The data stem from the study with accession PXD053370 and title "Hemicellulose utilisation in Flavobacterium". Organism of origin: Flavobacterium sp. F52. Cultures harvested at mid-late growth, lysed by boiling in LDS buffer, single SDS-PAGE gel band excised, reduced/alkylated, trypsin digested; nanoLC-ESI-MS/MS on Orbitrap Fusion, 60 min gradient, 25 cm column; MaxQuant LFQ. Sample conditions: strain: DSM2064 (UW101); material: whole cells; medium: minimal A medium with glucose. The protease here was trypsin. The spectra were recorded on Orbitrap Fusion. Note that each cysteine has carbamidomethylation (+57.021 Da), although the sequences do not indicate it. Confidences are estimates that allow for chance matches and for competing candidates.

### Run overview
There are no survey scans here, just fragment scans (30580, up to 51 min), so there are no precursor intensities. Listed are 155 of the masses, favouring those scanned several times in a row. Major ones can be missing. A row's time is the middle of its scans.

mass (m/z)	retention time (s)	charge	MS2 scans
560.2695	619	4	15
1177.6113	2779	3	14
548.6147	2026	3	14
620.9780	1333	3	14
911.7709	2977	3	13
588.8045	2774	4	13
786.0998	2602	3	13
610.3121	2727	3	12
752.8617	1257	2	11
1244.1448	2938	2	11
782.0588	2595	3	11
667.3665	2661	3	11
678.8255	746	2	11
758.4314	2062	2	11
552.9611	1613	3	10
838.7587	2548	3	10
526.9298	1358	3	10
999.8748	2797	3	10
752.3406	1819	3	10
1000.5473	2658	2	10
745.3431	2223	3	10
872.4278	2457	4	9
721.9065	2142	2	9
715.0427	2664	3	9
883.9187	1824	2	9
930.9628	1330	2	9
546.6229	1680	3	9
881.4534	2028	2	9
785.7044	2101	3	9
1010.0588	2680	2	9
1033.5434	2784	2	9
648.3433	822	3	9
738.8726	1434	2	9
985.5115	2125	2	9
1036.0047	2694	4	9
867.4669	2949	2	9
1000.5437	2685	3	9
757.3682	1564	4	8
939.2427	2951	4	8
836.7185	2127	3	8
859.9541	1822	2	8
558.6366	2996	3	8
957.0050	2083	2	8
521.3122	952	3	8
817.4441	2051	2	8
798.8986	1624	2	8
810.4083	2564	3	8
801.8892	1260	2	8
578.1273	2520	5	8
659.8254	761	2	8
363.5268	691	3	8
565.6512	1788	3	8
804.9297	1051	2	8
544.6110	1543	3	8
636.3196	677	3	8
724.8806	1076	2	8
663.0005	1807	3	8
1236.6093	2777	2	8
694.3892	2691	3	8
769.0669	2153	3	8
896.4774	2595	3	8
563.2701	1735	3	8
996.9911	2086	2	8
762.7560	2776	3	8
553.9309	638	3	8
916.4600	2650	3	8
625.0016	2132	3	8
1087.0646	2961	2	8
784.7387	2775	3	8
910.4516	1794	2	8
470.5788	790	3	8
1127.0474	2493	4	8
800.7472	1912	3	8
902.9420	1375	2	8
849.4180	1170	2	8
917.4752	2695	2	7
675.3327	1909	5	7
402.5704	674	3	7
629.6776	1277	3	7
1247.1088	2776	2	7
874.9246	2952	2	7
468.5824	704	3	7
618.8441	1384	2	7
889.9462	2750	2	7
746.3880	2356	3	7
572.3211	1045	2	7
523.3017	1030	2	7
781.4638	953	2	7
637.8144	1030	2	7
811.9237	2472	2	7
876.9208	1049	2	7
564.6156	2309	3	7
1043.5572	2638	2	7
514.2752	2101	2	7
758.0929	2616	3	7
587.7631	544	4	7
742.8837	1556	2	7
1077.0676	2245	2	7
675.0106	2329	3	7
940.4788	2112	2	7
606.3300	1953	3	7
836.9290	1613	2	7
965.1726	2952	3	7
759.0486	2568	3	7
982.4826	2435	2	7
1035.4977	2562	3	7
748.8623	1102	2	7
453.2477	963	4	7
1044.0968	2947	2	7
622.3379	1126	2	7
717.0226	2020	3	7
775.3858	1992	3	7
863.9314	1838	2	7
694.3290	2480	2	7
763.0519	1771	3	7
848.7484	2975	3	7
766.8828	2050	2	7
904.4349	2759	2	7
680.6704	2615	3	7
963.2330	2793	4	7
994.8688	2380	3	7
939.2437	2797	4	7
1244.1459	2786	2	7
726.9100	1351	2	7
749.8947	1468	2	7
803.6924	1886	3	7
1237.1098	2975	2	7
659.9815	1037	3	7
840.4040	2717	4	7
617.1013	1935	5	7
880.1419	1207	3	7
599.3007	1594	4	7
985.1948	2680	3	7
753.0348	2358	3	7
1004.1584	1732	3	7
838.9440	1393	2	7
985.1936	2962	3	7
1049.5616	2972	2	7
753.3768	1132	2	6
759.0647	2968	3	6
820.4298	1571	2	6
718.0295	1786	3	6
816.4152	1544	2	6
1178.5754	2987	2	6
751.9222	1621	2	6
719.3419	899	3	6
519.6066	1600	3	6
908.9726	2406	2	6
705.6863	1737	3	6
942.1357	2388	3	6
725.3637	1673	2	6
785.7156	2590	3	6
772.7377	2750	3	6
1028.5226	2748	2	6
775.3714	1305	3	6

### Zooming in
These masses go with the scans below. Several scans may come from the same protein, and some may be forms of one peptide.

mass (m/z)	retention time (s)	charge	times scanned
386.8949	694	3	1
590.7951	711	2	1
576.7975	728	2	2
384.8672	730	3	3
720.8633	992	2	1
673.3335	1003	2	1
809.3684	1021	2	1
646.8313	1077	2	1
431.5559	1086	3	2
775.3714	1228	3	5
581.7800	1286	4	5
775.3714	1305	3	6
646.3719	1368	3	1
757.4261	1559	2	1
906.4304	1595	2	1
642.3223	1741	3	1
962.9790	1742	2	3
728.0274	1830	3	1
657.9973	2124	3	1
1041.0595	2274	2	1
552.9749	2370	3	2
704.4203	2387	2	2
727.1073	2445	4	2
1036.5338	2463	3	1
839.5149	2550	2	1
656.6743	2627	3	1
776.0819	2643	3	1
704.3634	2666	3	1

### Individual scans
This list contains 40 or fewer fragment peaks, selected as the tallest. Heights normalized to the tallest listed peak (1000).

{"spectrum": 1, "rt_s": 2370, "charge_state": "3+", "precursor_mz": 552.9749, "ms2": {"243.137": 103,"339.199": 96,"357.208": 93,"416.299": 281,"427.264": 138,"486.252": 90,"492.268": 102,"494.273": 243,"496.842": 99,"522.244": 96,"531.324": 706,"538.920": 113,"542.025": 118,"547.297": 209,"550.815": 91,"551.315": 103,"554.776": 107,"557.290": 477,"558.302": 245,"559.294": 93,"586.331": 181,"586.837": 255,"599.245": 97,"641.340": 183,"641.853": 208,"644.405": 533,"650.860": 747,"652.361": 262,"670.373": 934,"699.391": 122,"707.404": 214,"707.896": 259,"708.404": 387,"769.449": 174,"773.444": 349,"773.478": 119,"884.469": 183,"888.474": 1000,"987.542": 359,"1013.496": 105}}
Explained peaks:
416.299 y3 +LRK
531.324 y4 +D
644.405 y5 +L
773.444 y6 +E
888.474 y7 +D
987.542 y8 +V
494.273 y8^2+
550.815 y9^2+ +L
586.331 y10^2+ +A
650.860 y11^2+ +E
707.404 y12^2+ +L
357.208 b3 +DKL
486.252 b4 +E
557.290 b5 +A
670.373 b6 +L
769.449 b7 +V
884.469 b8 +D
1013.496 b9 +E
641.853 y11-18^2+
339.199 b3-18
652.361 b6-18
547.297 p-17^3+
551.315 y9^2+ M+1
586.837 y10^2+ M+1
Candidates:
1) DKLEALVDELDLRK	high

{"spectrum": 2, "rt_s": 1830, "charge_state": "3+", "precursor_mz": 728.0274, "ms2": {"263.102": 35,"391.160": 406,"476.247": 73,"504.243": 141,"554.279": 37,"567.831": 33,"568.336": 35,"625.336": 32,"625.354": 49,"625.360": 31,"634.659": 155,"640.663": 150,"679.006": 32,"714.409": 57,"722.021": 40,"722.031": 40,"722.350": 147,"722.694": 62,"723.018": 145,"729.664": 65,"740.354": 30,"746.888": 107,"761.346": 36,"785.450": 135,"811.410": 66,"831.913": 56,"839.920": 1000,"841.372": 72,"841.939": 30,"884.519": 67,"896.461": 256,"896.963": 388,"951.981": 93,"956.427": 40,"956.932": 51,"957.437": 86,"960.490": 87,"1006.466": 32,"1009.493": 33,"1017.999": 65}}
Explained peaks:
714.409 y8
785.450 y9 +A
884.519 y10 +V
567.831 y12^2+ +LH
625.354 y13^2+ +D
746.888 y15^2+ +NE
811.410 y16^2+ +E
839.920 y17^2+ +G
896.461 y18^2+ +I
960.490 y19^2+ +Q
640.663 y19^3+
1017.999 y20^2+ +D
679.006 y20^3+
263.102 b2 +FD
391.160 b3 +Q
504.243 b4 +I
951.981 y19-17^2+
476.247 a4
722.031 p-18^3+
722.350 p-17^3+
568.336 y12^2+ M+1
896.963 y18^2+ M+1
Candidates:
1) FDQIGENEDLHVAPSAALAGK	high

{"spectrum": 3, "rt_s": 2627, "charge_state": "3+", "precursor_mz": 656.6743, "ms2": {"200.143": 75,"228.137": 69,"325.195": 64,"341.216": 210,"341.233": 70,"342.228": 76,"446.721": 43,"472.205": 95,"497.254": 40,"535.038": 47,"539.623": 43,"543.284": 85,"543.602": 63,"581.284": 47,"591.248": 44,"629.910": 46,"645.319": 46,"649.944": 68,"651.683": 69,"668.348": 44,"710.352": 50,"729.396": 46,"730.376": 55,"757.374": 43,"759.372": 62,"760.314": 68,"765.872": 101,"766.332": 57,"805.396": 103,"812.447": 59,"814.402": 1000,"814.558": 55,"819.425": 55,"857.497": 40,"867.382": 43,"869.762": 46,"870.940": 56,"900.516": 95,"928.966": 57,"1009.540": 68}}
Explained peaks:
668.348 y5
1009.540 y8 +DII
765.872 y13^2+
814.402 y14^2+ +P
870.940 y15^2+ +I
228.137 b2 +NL
341.216 b3 +I
757.374 y13-17^2+
805.396 y14-18^2+
200.143 a2
472.205 PSATD internal
Candidates:
1) NLIPSATDFDIIDKFMK	fairly high

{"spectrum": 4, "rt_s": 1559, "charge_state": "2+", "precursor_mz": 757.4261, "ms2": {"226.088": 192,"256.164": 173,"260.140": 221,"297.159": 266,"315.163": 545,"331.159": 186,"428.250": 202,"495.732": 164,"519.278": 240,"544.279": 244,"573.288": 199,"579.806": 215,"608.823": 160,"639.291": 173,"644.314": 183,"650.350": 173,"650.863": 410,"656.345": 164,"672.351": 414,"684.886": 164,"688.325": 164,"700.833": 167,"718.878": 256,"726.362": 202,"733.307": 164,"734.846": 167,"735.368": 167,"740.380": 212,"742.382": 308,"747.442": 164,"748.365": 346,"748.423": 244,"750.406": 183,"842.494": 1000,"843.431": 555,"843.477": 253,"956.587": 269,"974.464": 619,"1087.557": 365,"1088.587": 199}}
Explained peaks:
519.278 y4
842.494 y7 +PLL
331.159 b3 +SKD
672.351 b6 +VEL
748.423 p-18^2+
Candidates:
1) SKDVELPLLDKEK	fairly high

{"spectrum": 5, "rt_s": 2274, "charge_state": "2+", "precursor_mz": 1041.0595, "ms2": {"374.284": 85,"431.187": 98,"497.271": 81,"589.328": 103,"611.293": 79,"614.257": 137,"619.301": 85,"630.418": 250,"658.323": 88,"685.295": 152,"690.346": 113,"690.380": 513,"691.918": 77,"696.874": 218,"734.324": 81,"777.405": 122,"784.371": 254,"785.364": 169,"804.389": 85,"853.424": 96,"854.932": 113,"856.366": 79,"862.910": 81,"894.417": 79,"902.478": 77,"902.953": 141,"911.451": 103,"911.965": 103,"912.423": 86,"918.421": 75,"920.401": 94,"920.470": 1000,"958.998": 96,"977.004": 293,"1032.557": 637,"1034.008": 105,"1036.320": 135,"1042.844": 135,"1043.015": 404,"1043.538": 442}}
Explained peaks:
630.418 y6
920.470 y17^2+
977.004 y18^2+ +L
589.328 b5
690.380 b6 +T
804.389 b15^2+
854.932 b16^2+ +T
911.451 b17^2+ +L
911.965 y17-17^2+
902.478 b17-18^2+
902.953 b17-17^2+
958.998 b18-18^2+
1032.557 p-17^2+
Candidates:
1) KLPYSTPEYSVADGVTLLK	fairly high

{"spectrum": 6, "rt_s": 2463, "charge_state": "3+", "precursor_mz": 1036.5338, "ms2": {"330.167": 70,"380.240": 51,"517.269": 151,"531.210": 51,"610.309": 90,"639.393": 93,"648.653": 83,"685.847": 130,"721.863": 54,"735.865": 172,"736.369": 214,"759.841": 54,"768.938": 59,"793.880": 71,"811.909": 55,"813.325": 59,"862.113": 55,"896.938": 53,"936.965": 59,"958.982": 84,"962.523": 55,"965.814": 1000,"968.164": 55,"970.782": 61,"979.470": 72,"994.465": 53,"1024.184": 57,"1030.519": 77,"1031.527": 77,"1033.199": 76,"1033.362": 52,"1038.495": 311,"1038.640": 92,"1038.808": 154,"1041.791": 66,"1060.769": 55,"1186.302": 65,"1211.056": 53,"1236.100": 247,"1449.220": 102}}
Explained peaks:
517.269 y4
979.470 y8
735.865 y13^2+
965.814 y25^3+
1030.519 p-18^3+
736.369 y13^2+ M+1
Candidates:
1) VIPQSLPYHFNIIDTPGHVDFTVEVNR	low

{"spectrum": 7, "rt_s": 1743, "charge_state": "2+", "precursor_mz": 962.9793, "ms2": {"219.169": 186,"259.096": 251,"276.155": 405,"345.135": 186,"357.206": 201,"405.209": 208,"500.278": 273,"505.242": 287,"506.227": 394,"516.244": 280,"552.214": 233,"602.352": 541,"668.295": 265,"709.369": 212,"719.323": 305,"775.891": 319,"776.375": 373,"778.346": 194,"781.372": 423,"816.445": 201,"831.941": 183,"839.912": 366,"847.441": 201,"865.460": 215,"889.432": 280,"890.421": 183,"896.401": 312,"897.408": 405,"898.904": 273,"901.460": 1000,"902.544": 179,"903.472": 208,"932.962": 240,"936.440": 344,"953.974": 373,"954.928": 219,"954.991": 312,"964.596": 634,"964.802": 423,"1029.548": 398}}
Explained peaks:
276.155 y2 +EK
602.352 y5 +NLV
901.460 y8 +PSD
1029.548 y9 +K
839.912 y14^2+
889.432 y15^2+ +V
668.295 b5
781.372 b6 +L
896.401 b7 +D
719.323 b12^2+
357.206 y3-18
953.974 p-18^2+
Candidates:
1) FVEEYLDKPSDNLVEK	high

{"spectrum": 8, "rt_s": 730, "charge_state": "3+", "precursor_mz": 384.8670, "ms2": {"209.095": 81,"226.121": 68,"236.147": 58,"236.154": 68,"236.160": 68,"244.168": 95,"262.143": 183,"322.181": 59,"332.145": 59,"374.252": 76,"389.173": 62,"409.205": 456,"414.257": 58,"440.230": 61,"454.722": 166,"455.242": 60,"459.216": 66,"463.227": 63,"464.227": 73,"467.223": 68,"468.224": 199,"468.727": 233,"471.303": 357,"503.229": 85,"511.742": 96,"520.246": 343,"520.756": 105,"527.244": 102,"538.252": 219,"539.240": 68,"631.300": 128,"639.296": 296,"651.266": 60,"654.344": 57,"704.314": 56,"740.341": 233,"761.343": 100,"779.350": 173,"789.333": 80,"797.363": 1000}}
Explained peaks:
262.143 y2 +DK
409.205 y3 +F
538.252 y4 +E
639.296 y5 +T
740.341 y6 +T
797.363 y7 +G
463.227 y8^2+ +K
520.246 y9^2+ +N
779.350 y7-18
454.722 y8-17^2+
511.742 y9-17^2+
332.145 TTE internal
Candidates:
1) INKGTTEFDK	high

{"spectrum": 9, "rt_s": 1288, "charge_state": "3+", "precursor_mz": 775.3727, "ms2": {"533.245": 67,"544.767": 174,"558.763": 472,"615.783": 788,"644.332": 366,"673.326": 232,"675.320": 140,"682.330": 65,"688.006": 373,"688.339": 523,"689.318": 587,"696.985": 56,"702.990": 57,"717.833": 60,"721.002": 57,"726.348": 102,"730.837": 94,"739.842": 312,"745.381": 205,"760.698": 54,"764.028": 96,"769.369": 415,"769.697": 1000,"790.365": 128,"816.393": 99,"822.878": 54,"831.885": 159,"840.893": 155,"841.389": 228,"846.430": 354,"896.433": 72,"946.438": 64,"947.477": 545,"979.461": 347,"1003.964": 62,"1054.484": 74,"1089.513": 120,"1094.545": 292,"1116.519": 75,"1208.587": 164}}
Explained peaks:
644.332 y6
745.381 y7 +T
846.430 y8 +T
947.477 y9 +T
1094.545 y10 +F
1208.587 y11 +N
673.326 y12^2+ +H
896.433 y16^2+
688.006 y19^3+ +GGR
726.348 y20^3+ +N(deam)
533.245 b5
816.393 b8 +PSV
979.461 b9 +Y
1116.519 b10 +H
558.763 b10^2+
615.783 b11^2+ +N
689.318 b12^2+ +F
739.842 b13^2+ +T
790.365 b14^2+ +T
840.893 b15^2+ +T
946.438 b17^2+ +PN
730.837 b13-18^2+
831.885 b15-18^2+
769.369 p-18^3+
769.697 p-17^3+
688.339 y19^3+ M+1
841.389 b15^2+ M+1
Candidates:
1) FN(deam)GGRPSVYHNFTTTPNNTAK	fairly high

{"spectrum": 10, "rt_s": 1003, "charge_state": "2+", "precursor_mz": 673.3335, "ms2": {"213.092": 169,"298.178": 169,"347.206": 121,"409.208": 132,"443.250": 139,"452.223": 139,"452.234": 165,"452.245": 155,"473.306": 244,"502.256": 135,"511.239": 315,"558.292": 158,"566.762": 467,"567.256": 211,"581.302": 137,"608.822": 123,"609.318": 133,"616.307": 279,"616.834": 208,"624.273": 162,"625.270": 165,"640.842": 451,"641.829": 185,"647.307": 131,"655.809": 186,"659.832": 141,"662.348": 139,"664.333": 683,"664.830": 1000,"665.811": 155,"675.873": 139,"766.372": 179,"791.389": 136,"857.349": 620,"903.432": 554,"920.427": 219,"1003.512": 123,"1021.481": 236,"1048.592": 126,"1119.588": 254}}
Explained peaks:
766.372 y6
903.432 y7 +H
452.223 y7^2+
558.292 y9^2+ +LV
608.822 y10^2+ +T
443.250 b4
664.333 p-18^2+
664.830 p-17^2+
609.318 y10^2+ M+1
Candidates:
1) ETLVHNYENVK	fairly high

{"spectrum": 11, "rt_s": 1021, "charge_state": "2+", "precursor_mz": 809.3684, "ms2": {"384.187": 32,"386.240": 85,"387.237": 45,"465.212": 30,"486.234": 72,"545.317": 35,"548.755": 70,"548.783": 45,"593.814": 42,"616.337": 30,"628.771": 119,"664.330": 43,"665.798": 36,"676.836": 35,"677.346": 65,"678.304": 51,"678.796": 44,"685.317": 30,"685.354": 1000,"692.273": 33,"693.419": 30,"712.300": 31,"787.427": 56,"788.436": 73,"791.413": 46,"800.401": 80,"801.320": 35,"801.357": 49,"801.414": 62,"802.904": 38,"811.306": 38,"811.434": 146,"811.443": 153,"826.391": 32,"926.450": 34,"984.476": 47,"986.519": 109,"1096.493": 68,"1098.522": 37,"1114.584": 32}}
Explained peaks:
692.273 y6
1096.493 y10
548.755 y10^2+
628.771 y11^2+ +C
678.304 y12^2+ +V
926.450 b8
Candidates:
1) VYVCPAHVSADDER	fairly high

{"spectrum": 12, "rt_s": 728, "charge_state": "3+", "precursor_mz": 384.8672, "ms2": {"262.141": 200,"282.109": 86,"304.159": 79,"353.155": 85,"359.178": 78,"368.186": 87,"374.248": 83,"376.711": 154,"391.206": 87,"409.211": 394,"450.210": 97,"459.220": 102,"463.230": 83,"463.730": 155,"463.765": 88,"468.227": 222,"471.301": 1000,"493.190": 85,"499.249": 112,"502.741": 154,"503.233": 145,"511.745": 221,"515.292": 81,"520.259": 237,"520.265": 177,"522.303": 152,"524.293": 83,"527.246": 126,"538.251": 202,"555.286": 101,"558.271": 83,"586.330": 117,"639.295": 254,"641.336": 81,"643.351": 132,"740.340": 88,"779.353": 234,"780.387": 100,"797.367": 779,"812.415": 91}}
The same precursor as scan 8 and at about the same time. The peaks in common include scan 8's y2, y3, y4, y5, y6, y7, y8^2+ and y9^2+.
Explained peaks:
262.141 y2 +DK
409.211 y3 +F
538.251 y4 +E
639.295 y5 +T
740.340 y6 +T
797.367 y7 +G
463.230 y8^2+ +K
520.259 y9^2+ +N
779.353 y7-18
511.745 y9-17^2+
493.190 TEFD internal
Candidates:
1) INKGTTEFDK	high

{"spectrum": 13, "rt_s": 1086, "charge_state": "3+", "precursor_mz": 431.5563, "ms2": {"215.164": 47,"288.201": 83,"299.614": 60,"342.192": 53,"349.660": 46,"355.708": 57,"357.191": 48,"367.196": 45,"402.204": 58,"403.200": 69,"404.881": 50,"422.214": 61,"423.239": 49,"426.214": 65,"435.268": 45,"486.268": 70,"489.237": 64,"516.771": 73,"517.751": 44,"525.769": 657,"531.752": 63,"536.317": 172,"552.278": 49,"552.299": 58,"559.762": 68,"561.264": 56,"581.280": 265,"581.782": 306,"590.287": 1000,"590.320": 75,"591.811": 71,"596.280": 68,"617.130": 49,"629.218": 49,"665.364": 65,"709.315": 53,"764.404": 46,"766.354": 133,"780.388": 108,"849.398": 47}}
Explained peaks:
288.201 y2 +IR
435.268 y3 +F
536.317 y4 +T
665.364 y5 +E
780.388 y6 +D
525.769 y8^2+ +NR
590.287 y9^2+ +E
516.771 y8-18^2+
581.280 y9-18^2+
581.782 y9-17^2+
Candidates:
1) LENRDETFIR	high

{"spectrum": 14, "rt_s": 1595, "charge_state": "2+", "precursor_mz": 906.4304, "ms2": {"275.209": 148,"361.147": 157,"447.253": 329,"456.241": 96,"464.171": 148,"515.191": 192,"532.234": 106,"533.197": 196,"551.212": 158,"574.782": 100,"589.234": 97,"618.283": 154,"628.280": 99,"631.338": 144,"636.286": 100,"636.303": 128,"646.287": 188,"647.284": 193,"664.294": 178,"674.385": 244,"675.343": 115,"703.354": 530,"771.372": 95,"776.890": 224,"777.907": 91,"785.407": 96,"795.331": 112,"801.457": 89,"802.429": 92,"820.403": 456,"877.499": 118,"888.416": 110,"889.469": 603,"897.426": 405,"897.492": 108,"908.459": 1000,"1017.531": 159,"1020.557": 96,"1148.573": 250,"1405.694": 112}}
Explained peaks:
275.209 y2 +KK
447.253 y4 +GD
674.385 y6 +NI
802.429 y7 +Q
889.469 y8 +S
1017.531 y9 +Q
1148.573 y10 +M
574.782 y10^2+
631.338 y11^2+ +I
1405.694 y13 +GS
703.354 y13^2+
776.890 y14^2+ +F
820.403 y15^2+ +S
464.171 b5
551.212 b6 +S
664.294 b7 +I
795.331 b8 +M
785.407 y7-17
533.197 b6-18
646.287 b7-18
897.426 p-18^2+
Candidates:
1) GDSFGSIMQSQNIGDKK	high

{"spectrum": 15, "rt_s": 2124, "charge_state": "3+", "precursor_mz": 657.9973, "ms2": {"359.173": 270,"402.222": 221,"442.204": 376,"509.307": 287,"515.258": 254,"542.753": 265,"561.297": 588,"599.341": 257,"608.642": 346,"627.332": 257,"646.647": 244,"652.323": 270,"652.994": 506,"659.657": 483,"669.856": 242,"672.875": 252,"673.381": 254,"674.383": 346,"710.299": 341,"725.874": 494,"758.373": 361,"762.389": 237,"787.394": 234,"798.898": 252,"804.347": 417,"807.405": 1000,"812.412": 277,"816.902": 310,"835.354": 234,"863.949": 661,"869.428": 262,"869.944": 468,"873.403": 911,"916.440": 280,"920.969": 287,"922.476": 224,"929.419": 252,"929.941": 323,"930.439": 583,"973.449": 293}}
Explained peaks:
561.297 y4
674.383 y5 +I
402.222 y6^2+ +E
725.874 y11^2+
807.405 y12^2+ +Y
863.949 y13^2+ +I
920.969 y14^2+ +N
359.173 b3 +MNI
798.898 y12-17^2+
652.323 p-17^3+
Candidates:
1) MNIYKDYIQEIEERK	high

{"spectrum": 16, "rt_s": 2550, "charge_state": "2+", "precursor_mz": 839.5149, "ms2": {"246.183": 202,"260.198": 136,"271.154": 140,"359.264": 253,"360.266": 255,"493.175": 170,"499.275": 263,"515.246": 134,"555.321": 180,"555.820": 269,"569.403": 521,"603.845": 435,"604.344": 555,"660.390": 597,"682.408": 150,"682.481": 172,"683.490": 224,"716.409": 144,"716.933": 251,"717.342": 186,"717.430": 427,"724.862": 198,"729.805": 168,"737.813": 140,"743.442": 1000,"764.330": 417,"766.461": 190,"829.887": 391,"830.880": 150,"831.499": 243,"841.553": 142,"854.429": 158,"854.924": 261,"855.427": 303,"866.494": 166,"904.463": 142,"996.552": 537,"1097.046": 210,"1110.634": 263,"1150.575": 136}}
Explained peaks:
246.183 y2 +VK
359.264 y3 +L
569.403 y5 +PL
682.481 y6 +L
271.154 b2 +RN
996.552 b9
555.321 b10^2+ +L
603.845 b11^2+ +P
660.390 b12^2+ +L
716.933 b13^2+ +L
766.461 b14^2+ +V
604.344 b11^2+ M+1
717.430 b13^2+ M+1
Candidates:
1) RNPLLSSIDLPLLVK	high

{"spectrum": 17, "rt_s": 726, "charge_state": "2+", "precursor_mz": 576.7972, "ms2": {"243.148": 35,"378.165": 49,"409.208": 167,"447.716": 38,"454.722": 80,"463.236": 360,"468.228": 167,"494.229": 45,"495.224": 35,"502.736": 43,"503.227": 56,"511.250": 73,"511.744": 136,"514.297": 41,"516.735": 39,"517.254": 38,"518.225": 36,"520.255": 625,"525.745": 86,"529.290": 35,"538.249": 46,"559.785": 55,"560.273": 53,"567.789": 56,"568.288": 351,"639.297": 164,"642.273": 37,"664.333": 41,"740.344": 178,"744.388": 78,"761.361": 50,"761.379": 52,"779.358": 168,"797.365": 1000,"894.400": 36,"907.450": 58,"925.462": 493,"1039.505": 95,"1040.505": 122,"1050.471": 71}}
Same neutral mass as scan 12, in a different charge state and at about the same time. The peaks in common include that scan's y3, y4, y5, y6, y7, y8^2+ and y9^2+.
Explained peaks:
409.208 y3 +FDK
538.249 y4 +E
639.297 y5 +T
740.344 y6 +T
797.365 y7 +G
925.462 y8 +K
463.236 y8^2+
1039.505 y9 +N
520.255 y9^2+
514.297 b5
744.388 b7 +TE
779.358 y7-18
907.450 y8-18
454.722 y8-17^2+
511.250 y9-18^2+
511.744 y9-17^2+
567.789 p-18^2+
568.288 p-17^2+
378.165 TEF internal
1040.505 y9 M+1
Candidates:
1) INKGTTEFDK	high

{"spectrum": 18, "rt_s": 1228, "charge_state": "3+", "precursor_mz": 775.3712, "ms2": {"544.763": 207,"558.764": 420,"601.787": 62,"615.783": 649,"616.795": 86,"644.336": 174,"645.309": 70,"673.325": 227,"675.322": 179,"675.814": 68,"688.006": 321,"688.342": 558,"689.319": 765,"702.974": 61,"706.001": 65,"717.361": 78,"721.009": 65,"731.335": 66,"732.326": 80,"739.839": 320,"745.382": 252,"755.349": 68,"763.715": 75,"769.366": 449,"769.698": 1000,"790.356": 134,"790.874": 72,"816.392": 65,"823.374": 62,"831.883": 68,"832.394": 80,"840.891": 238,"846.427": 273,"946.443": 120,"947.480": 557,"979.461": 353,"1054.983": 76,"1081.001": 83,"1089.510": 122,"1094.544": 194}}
Same precursor as scan 9. Shared peaks include scan 9's b17^2+, y6, y7, y8, y9, y10, y12^2+ and y19^3+.
Explained peaks:
644.336 y6
745.382 y7 +T
846.427 y8 +T
947.480 y9 +T
1094.544 y10 +F
673.325 y12^2+ +HN
688.006 y19^3+
816.392 b8
979.461 b9 +Y
558.764 b10^2+ +H
615.783 b11^2+ +N
689.319 b12^2+ +F
739.839 b13^2+ +T
790.356 b14^2+ +T
840.891 b15^2+ +T
946.443 b17^2+ +PN
1089.510 b20^2+ +NTA
731.335 b13-17^2+
831.883 b15-18^2+
1081.001 b20-17^2+
769.366 p-18^3+
769.698 p-17^3+
688.342 y19^3+ M+1
Candidates:
1) FN(deam)GGRPSVYHNFTTTPNNTAK	fairly high

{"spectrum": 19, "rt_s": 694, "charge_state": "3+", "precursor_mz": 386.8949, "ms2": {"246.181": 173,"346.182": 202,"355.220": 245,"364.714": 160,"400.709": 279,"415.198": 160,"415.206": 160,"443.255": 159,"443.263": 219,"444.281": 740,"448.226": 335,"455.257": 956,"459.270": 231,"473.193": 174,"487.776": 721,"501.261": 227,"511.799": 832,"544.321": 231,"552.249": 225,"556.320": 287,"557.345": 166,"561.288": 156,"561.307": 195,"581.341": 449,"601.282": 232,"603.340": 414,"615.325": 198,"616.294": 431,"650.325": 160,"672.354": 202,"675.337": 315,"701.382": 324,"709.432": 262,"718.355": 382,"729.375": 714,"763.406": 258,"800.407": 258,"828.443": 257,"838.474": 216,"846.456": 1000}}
Explained peaks:
246.181 y2 +VK
603.340 y5 +EDL
718.355 y6 +D
846.456 y7 +K
487.776 y8^2+ +K
544.321 y9^2+ +I
800.407 b7
400.709 b7^2+
828.443 y7-18
501.261 KKDE internal
Candidates:
1) AIKKDEDLVK	high

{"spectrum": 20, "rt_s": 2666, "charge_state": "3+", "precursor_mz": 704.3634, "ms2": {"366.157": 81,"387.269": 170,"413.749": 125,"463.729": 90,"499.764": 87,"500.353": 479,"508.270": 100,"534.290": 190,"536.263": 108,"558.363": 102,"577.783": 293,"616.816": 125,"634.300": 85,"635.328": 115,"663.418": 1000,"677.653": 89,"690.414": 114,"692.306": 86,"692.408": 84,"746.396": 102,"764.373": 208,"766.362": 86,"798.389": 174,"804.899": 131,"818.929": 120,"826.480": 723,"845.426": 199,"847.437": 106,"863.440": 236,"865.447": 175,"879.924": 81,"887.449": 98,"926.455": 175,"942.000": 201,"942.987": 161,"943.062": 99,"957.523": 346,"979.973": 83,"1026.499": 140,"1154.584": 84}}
Explained peaks:
387.269 y3 +VLR
500.353 y4 +L
663.418 y5 +Y
826.480 y6 +Y
413.749 y6^2+
957.523 y7 +M
942.000 y15^2+
764.373 b7
863.440 b8 +V
1026.499 b9 +Y
1154.584 b10 +Q
577.783 b10^2+
845.426 b8-18
634.300 b11-18^2+
366.157 PMH internal
536.263 PMHGI internal
635.328 PMHGIV internal
Candidates:
1) EVPMHGIVYQMYYLVLR	high

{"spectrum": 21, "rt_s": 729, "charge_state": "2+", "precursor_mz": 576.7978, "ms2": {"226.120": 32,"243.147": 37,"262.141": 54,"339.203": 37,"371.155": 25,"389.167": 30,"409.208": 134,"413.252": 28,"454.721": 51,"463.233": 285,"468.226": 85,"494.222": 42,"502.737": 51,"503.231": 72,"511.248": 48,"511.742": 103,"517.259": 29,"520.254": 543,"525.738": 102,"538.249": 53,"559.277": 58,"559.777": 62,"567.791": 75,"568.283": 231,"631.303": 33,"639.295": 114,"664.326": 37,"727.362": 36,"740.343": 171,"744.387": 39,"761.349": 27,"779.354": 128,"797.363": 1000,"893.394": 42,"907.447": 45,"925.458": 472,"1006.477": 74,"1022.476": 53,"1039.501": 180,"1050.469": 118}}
The same precursor as scan 17 and at about the same time. Shared peaks include that scan's y4, y5, y6, y7, y8, y8^2+, y9 and y9^2+.
Explained peaks:
262.141 y2 +DK
409.208 y3 +F
538.249 y4 +E
639.295 y5 +T
740.343 y6 +T
797.363 y7 +G
925.458 y8 +K
463.233 y8^2+
1039.501 y9 +N
520.254 y9^2+
413.252 b4
744.387 b7 +TTE
1006.477 b9 +FD
779.354 y7-18
907.447 y8-18
454.721 y8-17^2+
1022.476 y9-17
511.248 y9-18^2+
511.742 y9-17^2+
339.203 b3-17
727.362 b7-17
567.791 p-18^2+
568.283 p-17^2+
389.167 GTTE internal
Candidates:
1) INKGTTEFDK	high

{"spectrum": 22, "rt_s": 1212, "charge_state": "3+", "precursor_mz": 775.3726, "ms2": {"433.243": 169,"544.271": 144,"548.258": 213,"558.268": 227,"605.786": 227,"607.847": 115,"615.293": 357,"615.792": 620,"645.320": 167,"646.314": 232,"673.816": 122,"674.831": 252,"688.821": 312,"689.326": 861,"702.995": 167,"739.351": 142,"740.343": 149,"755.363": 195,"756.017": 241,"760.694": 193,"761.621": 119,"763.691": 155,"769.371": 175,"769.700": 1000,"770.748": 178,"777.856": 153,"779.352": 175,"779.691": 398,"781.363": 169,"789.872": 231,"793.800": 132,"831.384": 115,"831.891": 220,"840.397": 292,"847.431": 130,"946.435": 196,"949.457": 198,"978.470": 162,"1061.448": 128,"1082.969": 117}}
Explained peaks:
433.243 y4
548.258 y5 +N(deam)
645.320 y6 +P
847.431 y8 +TT
673.816 y12^2+
755.363 y13^2+ +Y
978.470 b9
558.268 b10^2+ +H
615.293 b11^2+ +N
688.821 b12^2+ +F
739.351 b13^2+ +T
789.872 b14^2+ +T
840.397 b15^2+ +T
946.435 b17^2+ +PN(deam)
781.363 b14-17^2+
831.384 b15-18^2+
831.891 b15-17^2+
769.371 p-18^3+
769.700 p-17^3+
Candidates:
1) FNGGRPSVYHNFTTTPN(deam)NTAK	fairly high
2) FNGGRPSVYHNFTTTPNN(deam)TAK	very low

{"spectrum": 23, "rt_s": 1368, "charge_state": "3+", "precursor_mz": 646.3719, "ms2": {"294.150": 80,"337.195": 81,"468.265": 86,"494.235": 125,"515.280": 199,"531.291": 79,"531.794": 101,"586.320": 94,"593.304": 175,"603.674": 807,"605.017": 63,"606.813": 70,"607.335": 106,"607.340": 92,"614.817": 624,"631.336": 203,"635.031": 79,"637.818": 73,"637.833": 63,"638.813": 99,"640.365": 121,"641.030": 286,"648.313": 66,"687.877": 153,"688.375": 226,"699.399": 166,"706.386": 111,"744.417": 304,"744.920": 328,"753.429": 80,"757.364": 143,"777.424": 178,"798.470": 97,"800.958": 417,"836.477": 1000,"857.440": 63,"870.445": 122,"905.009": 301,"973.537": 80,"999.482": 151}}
Explained peaks:
531.291 y9^2+
631.336 y11^2+ +AE
687.877 y12^2+ +L
744.417 y13^2+ +L
800.958 y14^2+ +L
836.477 y15^2+ +A
905.009 y16^2+ +H
603.674 y16^3+
337.195 b3 +KHA
753.429 y6-17
640.365 p-18^3+
531.794 y9^2+ M+1
688.375 y12^2+ M+1
744.920 y13^2+ M+1
Candidates:
1) KHALLLAEAGYTQPIRR	fairly high
Probably mixed in: NIEHVLAPVDGK (2+), giving b4 494.235, y5 515.280, y6 586.320, b5 593.304, y7 699.399, b6 706.386, b7 777.424, y8 798.470, b9 973.537

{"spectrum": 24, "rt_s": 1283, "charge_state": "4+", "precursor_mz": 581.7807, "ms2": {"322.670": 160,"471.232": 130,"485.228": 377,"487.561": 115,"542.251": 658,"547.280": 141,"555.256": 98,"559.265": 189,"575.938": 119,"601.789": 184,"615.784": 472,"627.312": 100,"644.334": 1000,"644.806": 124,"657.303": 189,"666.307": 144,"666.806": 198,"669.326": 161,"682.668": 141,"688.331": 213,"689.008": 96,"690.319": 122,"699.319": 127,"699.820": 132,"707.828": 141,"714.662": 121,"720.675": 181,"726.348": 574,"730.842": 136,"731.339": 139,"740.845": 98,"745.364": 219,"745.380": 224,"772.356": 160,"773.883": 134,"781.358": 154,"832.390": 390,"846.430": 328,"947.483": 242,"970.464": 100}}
Same neutral mass as scan 18, at another charge. Shared peaks include scan 18's b11^2+, y6, y7, y8 and y9.
Explained peaks:
547.280 y5
644.334 y6 +P
322.670 y6^2+
745.380 y7 +T
846.430 y8 +T
947.483 y9 +T
726.348 y20^3+
615.784 b11^2+
627.312 y6-17
699.319 b7-18
730.842 b13-18^2+
781.358 b14-18^2+
731.339 b13-18^2+ M+1
Candidates:
1) FN(deam)GGRPSVYHNFTTTPNNTAK	medium

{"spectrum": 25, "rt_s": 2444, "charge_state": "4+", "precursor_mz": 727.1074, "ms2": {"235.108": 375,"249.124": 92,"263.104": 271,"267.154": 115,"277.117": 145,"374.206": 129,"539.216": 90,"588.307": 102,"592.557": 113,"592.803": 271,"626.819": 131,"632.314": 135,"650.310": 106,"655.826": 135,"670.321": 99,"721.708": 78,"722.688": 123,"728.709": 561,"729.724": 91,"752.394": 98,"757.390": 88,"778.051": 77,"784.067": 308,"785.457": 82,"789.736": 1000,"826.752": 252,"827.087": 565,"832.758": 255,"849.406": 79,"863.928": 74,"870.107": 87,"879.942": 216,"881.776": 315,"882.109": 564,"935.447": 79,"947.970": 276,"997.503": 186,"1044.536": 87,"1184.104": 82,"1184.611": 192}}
Explained peaks:
785.457 y7
1044.536 y10 +GSD
626.819 y12^2+ +HA
947.970 y18^2+
632.314 y18^3+
997.503 y19^2+ +V
757.390 y21^3+ +YL
1184.104 y22^2+ +P
789.736 y22^3+
832.758 y23^3+ +E
881.776 y24^3+ +F
263.104 b2 +DF
539.216 b4 +FE
235.108 a2
249.124 FT internal
277.117 FE internal
374.206 PYL internal
882.109 y24^3+ M+1
1184.611 y22^2+ M+1
Candidates:
1) DFFEPYLVHSFTIGHAGSDISHLTSK	fairly high

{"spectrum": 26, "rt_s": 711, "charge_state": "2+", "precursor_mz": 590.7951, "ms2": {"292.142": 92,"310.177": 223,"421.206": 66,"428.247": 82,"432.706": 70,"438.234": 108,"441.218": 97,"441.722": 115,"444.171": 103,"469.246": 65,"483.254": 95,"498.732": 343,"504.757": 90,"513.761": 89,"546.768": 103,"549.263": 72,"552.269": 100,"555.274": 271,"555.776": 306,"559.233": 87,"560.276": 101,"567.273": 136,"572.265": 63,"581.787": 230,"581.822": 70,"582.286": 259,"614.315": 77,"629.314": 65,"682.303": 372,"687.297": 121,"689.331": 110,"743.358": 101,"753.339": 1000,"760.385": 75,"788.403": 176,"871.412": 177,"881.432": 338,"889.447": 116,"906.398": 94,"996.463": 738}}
Explained peaks:
310.177 y2 +YK
438.234 y3 +Q
567.273 y4 +E
682.303 y5 +D
753.339 y6 +A
881.432 y7 +K
441.218 y7^2+
996.463 y8 +D
498.732 y8^2+
555.274 y9^2+ +L
428.247 b4
614.315 b6 +AD
743.358 b7 +E
871.412 b8 +Q
421.206 y3-17
549.263 y4-18
432.706 y7-17^2+
546.768 y9-17^2+
581.787 p-18^2+
582.286 p-17^2+
444.171 ADEQ internal
555.776 y9^2+ M+1
Candidates:
1) ALDKADEQYK	high

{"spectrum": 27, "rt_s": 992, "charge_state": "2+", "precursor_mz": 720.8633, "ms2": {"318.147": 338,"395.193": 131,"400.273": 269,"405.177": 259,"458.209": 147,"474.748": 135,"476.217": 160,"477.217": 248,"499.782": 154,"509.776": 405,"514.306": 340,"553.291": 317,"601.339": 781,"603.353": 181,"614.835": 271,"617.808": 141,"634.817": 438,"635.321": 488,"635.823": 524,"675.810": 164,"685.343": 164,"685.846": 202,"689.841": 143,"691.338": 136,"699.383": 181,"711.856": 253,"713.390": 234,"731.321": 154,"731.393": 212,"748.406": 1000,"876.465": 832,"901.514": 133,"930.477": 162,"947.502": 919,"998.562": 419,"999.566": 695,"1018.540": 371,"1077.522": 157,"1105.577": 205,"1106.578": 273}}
Explained peaks:
514.306 y4
601.339 y5 +S
748.406 y6 +F
876.465 y7 +Q
947.502 y8 +A
1018.540 y9 +A
509.776 y9^2+
1105.577 y10 +S
553.291 y10^2+
634.817 y11^2+ +Y
685.343 y12^2+ +T
930.477 y8-17
318.147 b3-18
405.177 b4-18
476.217 b5-18
711.856 p-18^2+
635.321 y11^2+ M+1
635.823 y11^2+ M+2
685.846 y12^2+ M+1
1106.578 y10 M+1
Candidates:
1) ATYSAAQFSNPRK	high

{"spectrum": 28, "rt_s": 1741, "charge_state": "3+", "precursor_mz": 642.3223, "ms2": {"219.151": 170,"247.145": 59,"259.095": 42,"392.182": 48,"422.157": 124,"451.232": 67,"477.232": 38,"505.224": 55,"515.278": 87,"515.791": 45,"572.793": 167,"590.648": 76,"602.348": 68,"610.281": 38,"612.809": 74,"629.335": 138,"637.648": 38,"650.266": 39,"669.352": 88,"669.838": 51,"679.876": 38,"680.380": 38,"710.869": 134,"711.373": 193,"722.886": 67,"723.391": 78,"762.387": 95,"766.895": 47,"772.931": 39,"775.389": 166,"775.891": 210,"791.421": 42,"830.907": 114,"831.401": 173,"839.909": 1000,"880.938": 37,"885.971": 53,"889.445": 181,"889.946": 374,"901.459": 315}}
The same neutral mass as scan 7, at another charge and at about the same time. Recurring here: that scan's y5, y8, y14^2+ and y15^2+.
Explained peaks:
602.348 y5
901.459 y8 +PSD
451.232 y8^2+
515.278 y9^2+ +K
572.793 y10^2+ +D
629.335 y11^2+ +L
710.869 y12^2+ +Y
775.389 y13^2+ +E
839.909 y14^2+ +E
889.445 y15^2+ +V
247.145 b2 +FV
505.224 b4 +EE
830.907 y14-18^2+
831.401 y14-17^2+
219.151 a2
477.232 a4
392.182 YLD internal
422.157 EEY internal
711.373 y12^2+ M+1
775.891 y13^2+ M+1
889.946 y15^2+ M+1
Candidates:
1) FVEEYLDKPSDNLVEK	high

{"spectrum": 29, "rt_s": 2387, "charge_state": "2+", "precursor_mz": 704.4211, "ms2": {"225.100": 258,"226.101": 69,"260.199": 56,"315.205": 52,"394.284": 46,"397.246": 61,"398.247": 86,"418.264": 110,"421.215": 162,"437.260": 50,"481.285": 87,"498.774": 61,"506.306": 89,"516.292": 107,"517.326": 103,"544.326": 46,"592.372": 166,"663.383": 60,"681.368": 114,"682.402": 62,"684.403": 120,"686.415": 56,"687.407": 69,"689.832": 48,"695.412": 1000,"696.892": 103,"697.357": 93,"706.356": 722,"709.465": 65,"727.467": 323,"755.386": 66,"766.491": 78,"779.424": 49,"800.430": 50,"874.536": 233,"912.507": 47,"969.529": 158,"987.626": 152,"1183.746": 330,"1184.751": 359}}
Explained peaks:
260.199 y2 +LK
418.264 y4 +GT
517.326 y5 +V
727.467 y7 +PI
874.536 y8 +F
987.626 y9 +L
1183.746 y11 +PV
592.372 y11^2+
225.100 b2 +HS
421.215 b4 +PV
681.368 b6 +LF
709.465 y7-18
516.292 b5-18
437.260 b8-18^2+
695.412 p-18^2+
397.246 SPVL internal
1184.751 y11 M+1
Candidates:
1) HSPVLFPIVGTLK	high

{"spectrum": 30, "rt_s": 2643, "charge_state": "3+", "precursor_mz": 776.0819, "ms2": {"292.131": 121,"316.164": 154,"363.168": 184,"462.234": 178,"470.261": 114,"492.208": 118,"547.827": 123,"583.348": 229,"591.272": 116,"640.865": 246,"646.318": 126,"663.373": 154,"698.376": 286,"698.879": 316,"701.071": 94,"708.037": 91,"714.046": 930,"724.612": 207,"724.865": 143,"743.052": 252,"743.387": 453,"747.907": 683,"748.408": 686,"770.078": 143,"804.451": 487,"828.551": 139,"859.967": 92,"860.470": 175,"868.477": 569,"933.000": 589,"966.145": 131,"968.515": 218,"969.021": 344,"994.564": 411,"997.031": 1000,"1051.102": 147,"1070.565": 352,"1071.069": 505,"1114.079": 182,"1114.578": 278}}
Explained peaks:
828.551 y7
547.827 y9^2+ +HE
583.348 y10^2+ +A
640.865 y11^2+ +N(deam)
698.376 y12^2+ +D
747.907 y13^2+ +V
804.451 y14^2+ +I
868.477 y15^2+ +Q
933.000 y16^2+ +E
968.515 y17^2+ +A
997.031 y18^2+ +G
1070.565 y19^2+ +F
714.046 y19^3+
1114.079 y20^2+ +S
743.052 y20^3+
462.234 b5
591.272 b6 +E
859.967 y15-17^2+
316.164 b3-18
770.078 p-18^3+
363.168 SFGA internal
470.261 EQIV internal
698.879 y12^2+ M+1
743.387 y20^3+ M+1
748.408 y13^2+ M+1
860.470 y15-17^2+ M+1
969.021 y17^2+ M+1
1071.069 y19^2+ M+1
1114.578 y20^2+ M+1
Candidates:
1) VSFGAEQIVDN(deam)AHEIIQTLIK	high

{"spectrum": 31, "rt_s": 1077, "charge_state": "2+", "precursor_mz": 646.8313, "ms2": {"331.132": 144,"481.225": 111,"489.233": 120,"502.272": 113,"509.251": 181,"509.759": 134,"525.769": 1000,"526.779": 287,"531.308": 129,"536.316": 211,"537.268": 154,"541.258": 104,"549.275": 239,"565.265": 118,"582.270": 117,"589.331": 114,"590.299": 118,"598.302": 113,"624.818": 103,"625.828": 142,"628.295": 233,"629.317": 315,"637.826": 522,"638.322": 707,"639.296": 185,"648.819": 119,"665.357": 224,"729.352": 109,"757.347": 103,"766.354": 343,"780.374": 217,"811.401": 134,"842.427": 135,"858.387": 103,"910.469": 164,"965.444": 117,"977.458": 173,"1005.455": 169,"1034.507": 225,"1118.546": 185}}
The same neutral mass as scan 13, in a different charge state and at about the same time. The peaks in common include that scan's y4, y5, y6, y8^2+ and y9^2+.
Explained peaks:
536.316 y4
665.357 y5 +E
780.374 y6 +D
525.769 y8^2+ +NR
590.299 y9^2+ +E
628.295 b5
757.347 b6 +E
858.387 b7 +T
1005.455 b8 +F
1118.546 b9 +I
729.352 a6
977.458 a8
637.826 p-18^2+
638.322 p-17^2+
Candidates:
1) LENRDETFIR	high

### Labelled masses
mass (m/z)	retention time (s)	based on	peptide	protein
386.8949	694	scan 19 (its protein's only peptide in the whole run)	AIKKDEDLVK	Transcription termination factor Rho (A0A2D0AI51) (rests on one peptide)
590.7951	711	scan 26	ALDKADEQYK	-
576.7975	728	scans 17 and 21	INKGTTEFDK	-
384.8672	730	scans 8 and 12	INKGTTEFDK	-
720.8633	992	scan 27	ATYSAAQFSNPRK	-
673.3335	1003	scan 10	ETLVHNYENVK	-
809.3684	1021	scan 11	VYVCPAHVSADDER	Cystathionine beta-synthase (A0AAC9CX68)
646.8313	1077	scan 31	LENRDETFIR	-
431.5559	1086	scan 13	LENRDETFIR	-
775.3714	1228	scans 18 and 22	FN(deam)GGRPSVYHNFTTTPNNTAK	-
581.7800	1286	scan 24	FN(deam)GGRPSVYHNFTTTPNNTAK (uncertain)	-
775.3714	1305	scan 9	FN(deam)GGRPSVYHNFTTTPNNTAK	-
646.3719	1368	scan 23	KHALLLAEAGYTQPIRR	-
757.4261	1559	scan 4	SKDVELPLLDKEK	Gliding-associated putative ABC transporter substrate-binding component GldG (A0ABY0LZ48)
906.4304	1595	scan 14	GDSFGSIMQSQNIGDKK	Peptidase M23B (A0A444W0J6)
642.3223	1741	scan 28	FVEEYLDKPSDNLVEK	-
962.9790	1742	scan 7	FVEEYLDKPSDNLVEK	-
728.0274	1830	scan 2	FDQIGENEDLHVAPSAALAGK	-
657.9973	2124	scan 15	MNIYKDYIQEIEERK	-
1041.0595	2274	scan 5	KLPYSTPEYSVADGVTLLK	-
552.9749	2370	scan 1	DKLEALVDELDLRK	-
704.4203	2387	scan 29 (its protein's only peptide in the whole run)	HSPVLFPIVGTLK	Galactose mutarotase (A0ABY0LRM9) (rests on one peptide)
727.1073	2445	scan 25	DFFEPYLVHSFTIGHAGSDISHLTSK	-
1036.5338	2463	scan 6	VIPQSLPYHFNIIDTPGHVDFTVEVNR (uncertain)	-
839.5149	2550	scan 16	RNPLLSSIDLPLLVK	-
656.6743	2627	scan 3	NLIPSATDFDIIDKFMK	Cystathionine beta-synthase (A0AAC9CX68)
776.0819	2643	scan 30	VSFGAEQIVDN(deam)AHEIIQTLIK	-
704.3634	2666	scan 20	EVPMHGIVYQMYYLVLR	-

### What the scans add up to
- Scans 3 and 11: 2 peptides of Cystathionine beta-synthase (cbs_1, A0AAC9CX68, Flavobacterium anhuiense). These scans cover residues 137-150 and 261-277 of its 366 residues.